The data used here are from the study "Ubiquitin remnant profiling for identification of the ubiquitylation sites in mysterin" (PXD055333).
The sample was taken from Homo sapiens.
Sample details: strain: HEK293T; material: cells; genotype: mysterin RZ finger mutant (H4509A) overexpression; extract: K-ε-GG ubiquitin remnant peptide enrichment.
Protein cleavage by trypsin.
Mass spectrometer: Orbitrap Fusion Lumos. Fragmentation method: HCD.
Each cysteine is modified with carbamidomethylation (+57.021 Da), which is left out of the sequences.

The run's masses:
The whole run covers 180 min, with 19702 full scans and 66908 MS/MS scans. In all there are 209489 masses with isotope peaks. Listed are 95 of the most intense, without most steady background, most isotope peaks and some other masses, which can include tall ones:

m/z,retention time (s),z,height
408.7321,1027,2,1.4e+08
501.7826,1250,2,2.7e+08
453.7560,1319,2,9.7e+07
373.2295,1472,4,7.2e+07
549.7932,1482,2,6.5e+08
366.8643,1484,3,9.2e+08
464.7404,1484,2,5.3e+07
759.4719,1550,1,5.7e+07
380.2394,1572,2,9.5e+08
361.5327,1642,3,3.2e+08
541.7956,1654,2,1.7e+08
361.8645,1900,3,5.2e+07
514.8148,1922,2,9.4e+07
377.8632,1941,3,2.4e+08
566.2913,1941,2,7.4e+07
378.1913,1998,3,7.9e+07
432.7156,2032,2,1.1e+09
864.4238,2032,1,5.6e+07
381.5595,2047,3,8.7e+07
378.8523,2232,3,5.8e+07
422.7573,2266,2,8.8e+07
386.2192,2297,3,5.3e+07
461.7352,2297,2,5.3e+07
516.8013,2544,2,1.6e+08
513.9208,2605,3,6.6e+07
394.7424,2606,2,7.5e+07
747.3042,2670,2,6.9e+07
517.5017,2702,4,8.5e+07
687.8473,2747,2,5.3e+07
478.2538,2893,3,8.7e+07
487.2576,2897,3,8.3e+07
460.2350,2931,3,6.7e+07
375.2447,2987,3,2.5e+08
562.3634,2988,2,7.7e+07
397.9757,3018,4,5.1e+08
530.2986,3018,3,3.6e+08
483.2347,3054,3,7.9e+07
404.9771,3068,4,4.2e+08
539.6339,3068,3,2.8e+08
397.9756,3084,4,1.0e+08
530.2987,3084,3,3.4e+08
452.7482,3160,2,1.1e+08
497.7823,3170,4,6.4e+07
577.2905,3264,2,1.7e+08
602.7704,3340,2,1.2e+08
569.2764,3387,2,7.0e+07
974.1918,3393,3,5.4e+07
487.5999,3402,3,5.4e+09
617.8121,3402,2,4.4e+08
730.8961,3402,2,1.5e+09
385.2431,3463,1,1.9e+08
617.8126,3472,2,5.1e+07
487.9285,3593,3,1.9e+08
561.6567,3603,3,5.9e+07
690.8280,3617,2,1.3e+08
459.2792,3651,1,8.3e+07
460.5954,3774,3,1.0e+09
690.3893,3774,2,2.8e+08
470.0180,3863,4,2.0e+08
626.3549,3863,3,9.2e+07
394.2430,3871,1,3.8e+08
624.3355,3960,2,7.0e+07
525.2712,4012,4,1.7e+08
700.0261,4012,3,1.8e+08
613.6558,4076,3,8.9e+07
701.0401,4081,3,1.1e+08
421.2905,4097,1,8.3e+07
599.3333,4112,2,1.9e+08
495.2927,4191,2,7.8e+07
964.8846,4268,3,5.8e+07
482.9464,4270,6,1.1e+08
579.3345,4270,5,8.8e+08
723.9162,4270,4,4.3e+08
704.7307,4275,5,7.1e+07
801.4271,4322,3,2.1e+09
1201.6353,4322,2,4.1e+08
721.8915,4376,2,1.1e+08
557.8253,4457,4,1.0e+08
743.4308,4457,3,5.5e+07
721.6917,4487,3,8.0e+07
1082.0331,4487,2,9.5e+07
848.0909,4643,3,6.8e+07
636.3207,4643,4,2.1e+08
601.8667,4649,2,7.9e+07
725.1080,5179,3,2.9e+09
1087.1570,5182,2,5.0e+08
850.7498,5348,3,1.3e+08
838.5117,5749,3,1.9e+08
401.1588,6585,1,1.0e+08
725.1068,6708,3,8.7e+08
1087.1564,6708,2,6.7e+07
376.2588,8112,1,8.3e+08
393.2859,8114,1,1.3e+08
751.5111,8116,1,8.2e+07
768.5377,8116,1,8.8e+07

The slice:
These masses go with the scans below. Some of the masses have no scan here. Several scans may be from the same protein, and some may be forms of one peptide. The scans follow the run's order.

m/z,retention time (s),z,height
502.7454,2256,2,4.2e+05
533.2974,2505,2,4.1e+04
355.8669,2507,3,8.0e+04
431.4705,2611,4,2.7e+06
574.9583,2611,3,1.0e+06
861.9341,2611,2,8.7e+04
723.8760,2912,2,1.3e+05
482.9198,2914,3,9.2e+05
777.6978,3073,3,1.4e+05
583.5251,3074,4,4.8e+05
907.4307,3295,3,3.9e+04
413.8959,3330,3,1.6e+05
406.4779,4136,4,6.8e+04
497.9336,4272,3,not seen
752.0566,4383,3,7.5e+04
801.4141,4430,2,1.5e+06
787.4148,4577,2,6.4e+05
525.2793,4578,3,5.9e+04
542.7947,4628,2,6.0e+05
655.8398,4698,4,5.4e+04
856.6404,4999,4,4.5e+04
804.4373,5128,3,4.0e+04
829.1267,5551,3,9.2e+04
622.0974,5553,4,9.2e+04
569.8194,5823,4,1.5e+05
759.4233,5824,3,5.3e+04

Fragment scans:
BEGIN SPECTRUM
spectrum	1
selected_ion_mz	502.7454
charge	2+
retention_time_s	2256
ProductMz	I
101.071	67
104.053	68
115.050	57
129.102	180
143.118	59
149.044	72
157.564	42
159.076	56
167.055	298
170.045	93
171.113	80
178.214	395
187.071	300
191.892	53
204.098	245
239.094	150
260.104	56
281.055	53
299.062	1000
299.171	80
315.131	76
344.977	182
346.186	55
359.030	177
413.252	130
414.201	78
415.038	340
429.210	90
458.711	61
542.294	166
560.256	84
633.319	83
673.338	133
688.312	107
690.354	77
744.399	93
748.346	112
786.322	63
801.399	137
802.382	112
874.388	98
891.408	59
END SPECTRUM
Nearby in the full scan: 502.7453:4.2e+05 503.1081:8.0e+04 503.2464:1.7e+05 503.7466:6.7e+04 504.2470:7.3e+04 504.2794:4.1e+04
Best candidate: IGK(+114.04)EMQNA
Chance of being right: 99%
Protein: F-actin-capping protein subunit alpha-1 (CAPZA1, P52907) (or a close relative)
Assigned peaks: 101.071 Imm-Q; 104.053 Imm-M; 143.118 a2; 171.113 b2; 187.071 y2-NH3; 204.098 y2; 315.131 y3-NH3; 413.252 b3; 429.210 internal-GK(+114.04)E; 542.294 b4; 673.338 b5; 801.399 b6; 874.388 y7-NH3; 891.408 y7

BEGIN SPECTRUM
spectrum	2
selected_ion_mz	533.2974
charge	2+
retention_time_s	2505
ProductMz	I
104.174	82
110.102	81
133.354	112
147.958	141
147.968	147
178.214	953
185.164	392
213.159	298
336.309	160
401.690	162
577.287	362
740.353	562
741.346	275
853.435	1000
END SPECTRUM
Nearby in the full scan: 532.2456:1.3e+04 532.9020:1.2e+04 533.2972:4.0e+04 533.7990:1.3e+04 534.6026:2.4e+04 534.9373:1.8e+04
Best candidate: VLLYCK(+114.04)R
Chance of being right: 99%
Protein: Matrix metalloproteinase-15 (MMP15, P51511)
Assigned peaks: 185.164 a2; 213.159 b2; 577.287 y3; 740.353 y4; 853.435 y5

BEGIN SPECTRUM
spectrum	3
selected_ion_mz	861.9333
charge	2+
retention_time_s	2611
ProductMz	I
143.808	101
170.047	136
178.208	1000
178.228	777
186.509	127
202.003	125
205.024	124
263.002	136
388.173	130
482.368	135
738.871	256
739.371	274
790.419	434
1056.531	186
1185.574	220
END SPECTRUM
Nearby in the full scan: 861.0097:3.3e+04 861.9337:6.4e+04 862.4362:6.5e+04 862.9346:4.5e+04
Best candidate: FVYKEEHPFEK(+114.04)R
Chance of being right: 90%
Protein: Gamma-aminobutyric acid receptor-associated protein (GABARAP, O95166)
Assigned peaks: 738.871 y10 2+; 739.371 y10 2+ isotope; 790.419 y5; 1056.531 y7; 1185.574 y8

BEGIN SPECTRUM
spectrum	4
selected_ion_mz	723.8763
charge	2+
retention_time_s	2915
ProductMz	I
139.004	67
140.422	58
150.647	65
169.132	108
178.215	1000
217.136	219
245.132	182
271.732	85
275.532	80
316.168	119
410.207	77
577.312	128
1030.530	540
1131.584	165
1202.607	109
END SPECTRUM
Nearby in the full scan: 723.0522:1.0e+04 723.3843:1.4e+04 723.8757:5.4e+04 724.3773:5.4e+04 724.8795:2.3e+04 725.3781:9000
Best candidate: IMATPEQVGK(+114.04)MK
Chance of being right: 90%
Protein: X-ray repair cross-complementing protein 6 (XRCC6, P12956)
Assigned peaks: 217.136 a2; 245.132 b2; 316.168 b3; 577.312 y4; 1030.530 y8; 1131.584 y9; 1202.607 y10

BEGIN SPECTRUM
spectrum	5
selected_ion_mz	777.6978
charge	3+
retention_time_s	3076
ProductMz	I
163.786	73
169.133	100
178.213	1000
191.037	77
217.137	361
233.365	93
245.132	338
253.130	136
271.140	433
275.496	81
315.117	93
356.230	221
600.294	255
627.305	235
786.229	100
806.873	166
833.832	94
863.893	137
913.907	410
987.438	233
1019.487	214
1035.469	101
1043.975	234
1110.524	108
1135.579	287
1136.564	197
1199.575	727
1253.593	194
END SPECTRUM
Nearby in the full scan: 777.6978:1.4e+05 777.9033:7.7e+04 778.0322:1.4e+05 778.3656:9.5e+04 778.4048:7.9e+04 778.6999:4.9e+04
Best candidate: IMLFTNEDNPHGNDSAK(+114.04)ASR
Chance of being right: 90%
Protein: X-ray repair cross-complementing protein 6 (XRCC6, P12956)
Assigned peaks: 217.137 a2; 245.132 b2; 627.305 y11 2+; 913.907 y16 2+; 987.438 y17 2+; 1019.487 y9; 1035.469 b18 2+; 1043.975 y18 2+; 1253.593 y11

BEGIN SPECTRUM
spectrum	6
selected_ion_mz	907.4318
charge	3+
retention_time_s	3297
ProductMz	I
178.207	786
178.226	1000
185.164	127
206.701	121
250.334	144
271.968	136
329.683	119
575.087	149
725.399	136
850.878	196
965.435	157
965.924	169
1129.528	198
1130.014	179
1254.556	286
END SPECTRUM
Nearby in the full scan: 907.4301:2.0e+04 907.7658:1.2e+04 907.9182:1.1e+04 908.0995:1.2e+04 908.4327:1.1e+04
Best candidate: LVSYTNLTQGAK(+114.04)EHEEAESGEGTR
Chance of being right: 60%
Protein: Solute carrier family 12 member 4 (SLC12A4, Q9UP95), if the peptide is right
Assigned peaks: 185.164 a2; 850.878 y15 2+; 965.435 y17 2+; 1129.528 y20 2+; 1130.014 b20 2+; 1254.556 y22 2+

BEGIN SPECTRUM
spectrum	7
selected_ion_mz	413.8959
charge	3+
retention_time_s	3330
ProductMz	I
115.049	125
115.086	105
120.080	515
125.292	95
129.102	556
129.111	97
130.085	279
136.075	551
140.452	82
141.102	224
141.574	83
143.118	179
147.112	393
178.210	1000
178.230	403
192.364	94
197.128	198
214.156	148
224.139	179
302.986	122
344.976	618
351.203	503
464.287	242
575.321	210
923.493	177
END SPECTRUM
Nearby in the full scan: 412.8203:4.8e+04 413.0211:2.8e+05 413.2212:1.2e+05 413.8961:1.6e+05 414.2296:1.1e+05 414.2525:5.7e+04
Best candidate: not identified

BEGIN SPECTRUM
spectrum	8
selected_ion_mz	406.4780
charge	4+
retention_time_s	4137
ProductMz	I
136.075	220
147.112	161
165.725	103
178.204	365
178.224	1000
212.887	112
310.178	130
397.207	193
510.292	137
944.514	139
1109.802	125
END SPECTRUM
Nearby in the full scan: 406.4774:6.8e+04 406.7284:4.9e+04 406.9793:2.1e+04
Best candidate: TK(+114.04)IDWNKILSYK
Chance of being right: 50%
Other possibilities: TKIDWNK(+114.04)ILSYK, probability 40%
Localization is not certain.
Protein: F-actin-capping protein subunit alpha-1 (CAPZA1, P52907) (or a close relative)
Assigned peaks for the first candidate: 136.075 Imm-Y; 147.112 y1; 310.178 y2; 397.207 y3; 510.292 y4

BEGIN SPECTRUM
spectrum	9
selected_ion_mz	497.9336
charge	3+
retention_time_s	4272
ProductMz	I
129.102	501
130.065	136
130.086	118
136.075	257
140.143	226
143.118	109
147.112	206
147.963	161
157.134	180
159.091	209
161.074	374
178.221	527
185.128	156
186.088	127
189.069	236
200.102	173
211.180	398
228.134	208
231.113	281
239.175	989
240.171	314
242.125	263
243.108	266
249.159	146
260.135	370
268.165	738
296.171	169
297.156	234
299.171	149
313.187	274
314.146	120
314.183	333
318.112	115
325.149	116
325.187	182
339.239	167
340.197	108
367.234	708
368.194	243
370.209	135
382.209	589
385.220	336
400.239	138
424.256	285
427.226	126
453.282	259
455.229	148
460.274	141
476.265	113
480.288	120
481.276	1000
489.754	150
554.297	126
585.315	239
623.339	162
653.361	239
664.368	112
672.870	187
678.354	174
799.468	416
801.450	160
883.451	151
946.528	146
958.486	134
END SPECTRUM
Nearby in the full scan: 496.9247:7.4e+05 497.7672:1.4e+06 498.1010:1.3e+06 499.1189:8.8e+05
Best candidate: not identified

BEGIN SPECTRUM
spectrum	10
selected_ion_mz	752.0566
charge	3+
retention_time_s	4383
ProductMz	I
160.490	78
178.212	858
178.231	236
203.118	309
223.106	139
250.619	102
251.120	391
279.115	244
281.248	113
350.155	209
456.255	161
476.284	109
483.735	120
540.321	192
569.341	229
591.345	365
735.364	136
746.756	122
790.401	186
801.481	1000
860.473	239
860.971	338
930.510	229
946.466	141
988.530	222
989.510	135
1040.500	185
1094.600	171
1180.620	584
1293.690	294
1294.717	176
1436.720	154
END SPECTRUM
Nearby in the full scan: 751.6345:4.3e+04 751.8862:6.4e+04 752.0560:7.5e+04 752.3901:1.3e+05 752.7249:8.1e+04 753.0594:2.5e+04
Best candidate: FMAANPSK(+114.04)ISYEPITTTLR
Chance of being right: 90%
Protein: Sodium channel protein type 5 subunit alpha (SCN5A, Q14524)
Assigned peaks: 251.120 a2; 279.115 b2; 350.155 b3; 591.345 y5; 801.481 y7; 860.473 y14 2+; 860.971 y14 2+ isotope; 930.510 y8; 988.530 y17 2+; 1180.620 y10; 1293.690 y11

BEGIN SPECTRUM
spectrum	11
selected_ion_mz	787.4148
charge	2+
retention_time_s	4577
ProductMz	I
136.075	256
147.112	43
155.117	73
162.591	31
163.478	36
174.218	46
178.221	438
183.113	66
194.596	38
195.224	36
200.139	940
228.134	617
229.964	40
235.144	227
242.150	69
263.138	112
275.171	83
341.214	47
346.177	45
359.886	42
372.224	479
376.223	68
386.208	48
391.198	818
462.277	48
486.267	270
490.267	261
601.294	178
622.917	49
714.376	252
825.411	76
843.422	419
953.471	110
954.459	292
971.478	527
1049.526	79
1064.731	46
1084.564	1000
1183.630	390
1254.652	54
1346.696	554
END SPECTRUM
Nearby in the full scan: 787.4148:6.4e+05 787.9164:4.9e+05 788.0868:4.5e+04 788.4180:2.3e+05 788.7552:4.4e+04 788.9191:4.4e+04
Best candidate: NIYVLQELDNPGAK
Chance of being right: 99%
Protein: X-ray repair cross-complementing protein 6 (XRCC6, P12956)
Assigned peaks: 136.075 Imm-Y; 147.112 y1; 200.139 a2; 228.134 b2; 235.144 internal-YV-CO; 242.150 internal-LQ; 263.138 internal-YV; 275.171 y3; 372.224 y4; 376.223 internal-IYV; 391.198 b3; 486.267 y5; 490.267 b4; 601.294 y6; 714.376 y7; 825.411 y8-H2O; 843.422 y8; 953.471 y9-H2O; 954.459 y9-NH3; 971.478 y9; 1084.564 y10; 1183.630 y11; 1346.696 y12

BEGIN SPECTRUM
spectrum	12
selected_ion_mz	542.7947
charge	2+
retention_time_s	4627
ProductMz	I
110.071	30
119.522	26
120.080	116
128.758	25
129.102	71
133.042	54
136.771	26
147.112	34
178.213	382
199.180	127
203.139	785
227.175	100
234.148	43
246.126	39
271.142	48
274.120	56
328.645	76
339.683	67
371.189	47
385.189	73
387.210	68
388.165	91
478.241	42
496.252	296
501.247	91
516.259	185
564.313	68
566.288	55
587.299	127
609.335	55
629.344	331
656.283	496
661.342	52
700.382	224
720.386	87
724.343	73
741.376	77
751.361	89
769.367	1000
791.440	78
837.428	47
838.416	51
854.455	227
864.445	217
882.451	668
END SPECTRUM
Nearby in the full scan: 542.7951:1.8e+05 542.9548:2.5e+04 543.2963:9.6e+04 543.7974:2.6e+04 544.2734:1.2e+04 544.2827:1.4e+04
Best candidate: unidentified

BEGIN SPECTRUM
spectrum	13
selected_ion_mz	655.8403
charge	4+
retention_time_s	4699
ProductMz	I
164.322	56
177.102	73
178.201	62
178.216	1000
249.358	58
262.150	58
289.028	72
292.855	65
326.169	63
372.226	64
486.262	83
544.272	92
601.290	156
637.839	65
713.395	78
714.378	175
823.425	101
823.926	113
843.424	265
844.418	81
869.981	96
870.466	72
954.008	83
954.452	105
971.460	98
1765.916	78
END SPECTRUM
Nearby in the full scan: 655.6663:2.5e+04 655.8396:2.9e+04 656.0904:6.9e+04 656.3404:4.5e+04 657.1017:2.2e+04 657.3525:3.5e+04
Against scan 11, the neutral mass is about 1046.52 Da heavier. Shared peaks include scan 11's y4, y5, y6, y7 and y8.
Best candidate: DKNSVNFK(+114.04)NIYVLQELDNPGAK
Chance of being right: 80%
Other possibilities: DK(+114.04)NSVNFKNIYVLQELDNPGAK, probability 10%
Localization is not certain.
Protein: X-ray repair cross-complementing protein 6 (XRCC6, P12956)
Assigned peaks for the first candidate: 372.226 y4; 486.262 y5; 544.272 b5; 601.290 y6; 637.839 b10 2+; 714.378 y7; 843.424 y8; 954.452 y9-NH3

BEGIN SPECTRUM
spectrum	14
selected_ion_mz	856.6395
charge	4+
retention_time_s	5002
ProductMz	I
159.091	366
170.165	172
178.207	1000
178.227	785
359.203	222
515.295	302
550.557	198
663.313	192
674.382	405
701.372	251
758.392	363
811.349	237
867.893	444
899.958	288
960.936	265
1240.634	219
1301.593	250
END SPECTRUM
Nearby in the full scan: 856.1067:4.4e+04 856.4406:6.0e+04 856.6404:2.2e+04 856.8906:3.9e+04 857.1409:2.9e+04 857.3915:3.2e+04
Best candidate: K(+114.04)QEVPHDGPMCDLLWSDPEDTTGWGVSPR
Chance of being right: 90%
Protein: Serine/threonine-protein phosphatase 4 catalytic subunit (PPP4C, P60510)
Assigned peaks: 159.091 Imm-W; 359.203 y3; 515.295 y5; 701.372 y6; 758.392 y7; 811.349 b13 2+; 867.893 b14 2+; 960.936 b15 2+; 1301.593 y12

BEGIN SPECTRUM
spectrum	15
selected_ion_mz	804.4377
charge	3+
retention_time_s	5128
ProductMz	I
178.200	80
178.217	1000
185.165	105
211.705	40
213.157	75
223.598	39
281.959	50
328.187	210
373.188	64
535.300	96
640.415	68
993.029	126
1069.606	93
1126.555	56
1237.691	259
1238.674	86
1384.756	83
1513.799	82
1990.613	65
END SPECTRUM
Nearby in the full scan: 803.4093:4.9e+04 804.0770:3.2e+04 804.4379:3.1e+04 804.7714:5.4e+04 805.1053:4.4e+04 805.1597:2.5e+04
Best candidate: LVDVPFQVEFPAPK(+114.04)NELVQK
Chance of being right: 90%
Protein: Amyloid beta precursor protein binding family B member 1 (APBB1, O00213)
Assigned peaks: 185.165 a2; 213.157 b2; 328.187 b3; 373.188 internal-PFQ; 535.300 y8 2+; 993.029 y16 2+; 1069.606 y8; 1237.691 y10; 1384.756 y11; 1513.799 y12

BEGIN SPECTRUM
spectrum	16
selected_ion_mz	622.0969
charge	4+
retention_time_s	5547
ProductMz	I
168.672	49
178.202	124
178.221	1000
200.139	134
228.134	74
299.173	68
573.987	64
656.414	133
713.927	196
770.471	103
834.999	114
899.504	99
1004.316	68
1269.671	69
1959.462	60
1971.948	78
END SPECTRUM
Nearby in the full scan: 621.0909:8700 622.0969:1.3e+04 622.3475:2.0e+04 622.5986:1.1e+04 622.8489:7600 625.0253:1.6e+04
Best candidate: NLALFEEELDIRPK(+114.04)VSSLLGK
Chance of being right: 80%
Other possibilities: NLALFEEELDIRPKVSSLLGK(+114.04), probability 10%
Localization is not certain.
Protein: Solute carrier family 12 member 4 (SLC12A4, Q9UP95)
Assigned peaks for the first candidate: 200.139 a2; 228.134 b2; 299.173 b3; 656.414 y11 2+; 713.927 y12 2+; 770.471 y13 2+; 834.999 y14 2+; 899.504 y15 2+

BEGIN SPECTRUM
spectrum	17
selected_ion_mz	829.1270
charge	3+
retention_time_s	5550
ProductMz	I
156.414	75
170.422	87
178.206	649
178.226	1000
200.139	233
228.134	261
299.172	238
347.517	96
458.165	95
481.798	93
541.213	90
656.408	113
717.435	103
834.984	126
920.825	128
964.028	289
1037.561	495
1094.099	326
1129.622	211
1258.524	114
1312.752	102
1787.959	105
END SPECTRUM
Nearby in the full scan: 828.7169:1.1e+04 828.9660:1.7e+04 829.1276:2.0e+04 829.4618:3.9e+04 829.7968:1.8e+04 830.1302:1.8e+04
Best candidate: NLALFEEELDIRPK(+114.04)VSSLLGK
Chance of being right: 65%
Other possibilities: NLALFEEELDIRPKVSSLLGK(+114.04), probability 25%
Localization is not certain.
Protein: Solute carrier family 12 member 4 (SLC12A4, Q9UP95)
Assigned peaks for the first candidate: 200.139 a2; 228.134 b2; 299.172 b3; 656.408 y11 2+; 834.984 y14 2+; 964.028 y16 2+; 1037.561 y17 2+; 1094.099 y18 2+; 1129.622 y19 2+

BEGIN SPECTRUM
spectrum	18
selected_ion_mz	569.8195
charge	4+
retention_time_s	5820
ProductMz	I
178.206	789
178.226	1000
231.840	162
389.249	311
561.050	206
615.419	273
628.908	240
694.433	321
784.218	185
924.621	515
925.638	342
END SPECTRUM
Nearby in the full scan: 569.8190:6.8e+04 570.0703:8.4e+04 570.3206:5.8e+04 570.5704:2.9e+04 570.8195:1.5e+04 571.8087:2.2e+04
Best candidate: FDDPGLMLMGFKPLVLLK(+114.04)K
Chance of being right: 85%
Protein: X-ray repair cross-complementing protein 6 (XRCC6, P12956)
Assigned peaks: 389.249 y2; 615.419 y4; 628.908 y10 2+; 694.433 y11 2+; 924.621 y7

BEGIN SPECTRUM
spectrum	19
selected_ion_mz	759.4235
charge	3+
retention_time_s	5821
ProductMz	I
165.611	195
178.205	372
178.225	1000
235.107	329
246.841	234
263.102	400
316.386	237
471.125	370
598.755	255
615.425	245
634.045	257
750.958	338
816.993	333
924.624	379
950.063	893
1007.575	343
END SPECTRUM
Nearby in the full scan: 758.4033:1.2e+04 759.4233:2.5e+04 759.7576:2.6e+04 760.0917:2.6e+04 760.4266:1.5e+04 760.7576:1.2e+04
Best candidate: FDDPGLMLMGFKPLVLLK(+114.04)K
Chance of being right: 80%
Other possibilities: FDDPGLMLMGFKPLVLLKK(+114.04), probability 5%
Localization is not certain.
Protein: X-ray repair cross-complementing protein 6 (XRCC6, P12956)
Assigned peaks for the first candidate: 235.107 a2; 263.102 b2; 615.425 y4; 750.958 y12 2+; 924.624 y7; 950.063 y16 2+; 1007.575 y17 2+

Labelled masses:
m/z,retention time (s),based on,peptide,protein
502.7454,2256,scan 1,IGK(+114.04)EMQNA,CAPZA1 (or a close relative)
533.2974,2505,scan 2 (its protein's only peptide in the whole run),VLLYCK(+114.04)R,MMP15 (rests on one peptide)
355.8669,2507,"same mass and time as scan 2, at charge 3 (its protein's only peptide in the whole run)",VLLYCK(+114.04)R,MMP15 (rests on one peptide)
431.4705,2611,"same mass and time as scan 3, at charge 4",FVYKEEHPFEK(+114.04)R,GABARAP
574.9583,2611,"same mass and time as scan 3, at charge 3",FVYKEEHPFEK(+114.04)R,GABARAP
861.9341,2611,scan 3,FVYKEEHPFEK(+114.04)R,GABARAP
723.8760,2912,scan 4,IMATPEQVGK(+114.04)MK,XRCC6
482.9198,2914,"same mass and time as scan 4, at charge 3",IMATPEQVGK(+114.04)MK,XRCC6
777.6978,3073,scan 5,IMLFTNEDNPHGNDSAK(+114.04)ASR,XRCC6
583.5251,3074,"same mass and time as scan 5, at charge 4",IMLFTNEDNPHGNDSAK(+114.04)ASR,XRCC6
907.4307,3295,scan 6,LVSYTNLTQGAK(+114.04)EHEEAESGEGTR (uncertain),"SLC12A4, if the peptide is right"
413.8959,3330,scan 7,no label,-
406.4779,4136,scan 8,TK(+114.04)IDWNKILSYK (site uncertain),CAPZA1 (or a close relative)
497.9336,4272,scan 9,no label,-
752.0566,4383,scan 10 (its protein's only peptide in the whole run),FMAANPSK(+114.04)ISYEPITTTLR,SCN5A (rests on one peptide)
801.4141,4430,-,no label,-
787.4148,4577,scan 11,NIYVLQELDNPGAK,XRCC6
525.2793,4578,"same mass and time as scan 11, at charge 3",NIYVLQELDNPGAK,XRCC6
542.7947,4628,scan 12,no label,-
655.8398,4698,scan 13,DKNSVNFK(+114.04)NIYVLQELDNPGAK (site uncertain),XRCC6
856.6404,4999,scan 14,K(+114.04)QEVPHDGPMCDLLWSDPEDTTGWGVSPR,PPP4C
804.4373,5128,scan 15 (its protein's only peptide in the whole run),LVDVPFQVEFPAPK(+114.04)NELVQK,APBB1 (rests on one peptide)
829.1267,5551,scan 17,NLALFEEELDIRPK(+114.04)VSSLLGK (site uncertain),SLC12A4
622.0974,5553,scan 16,NLALFEEELDIRPK(+114.04)VSSLLGK (site uncertain),SLC12A4
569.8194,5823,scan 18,FDDPGLMLMGFKPLVLLK(+114.04)K,XRCC6
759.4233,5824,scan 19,FDDPGLMLMGFKPLVLLK(+114.04)K (site uncertain),XRCC6

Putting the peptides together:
- Scans 1 and 8: 2 peptides of F-actin-capping protein subunit alpha-1 (CAPZA1, P52907). These scans cover residues 267-286 of its 286 residues. Each could also come from a close relative.
- Scans 4, 5, 11, 13, 18 and 19: 5 peptides of X-ray repair cross-complementing protein 6 (XRCC6, P12956). These scans cover residues 93-114, 166-185, 340-358 and 452-463 of its 609 residues.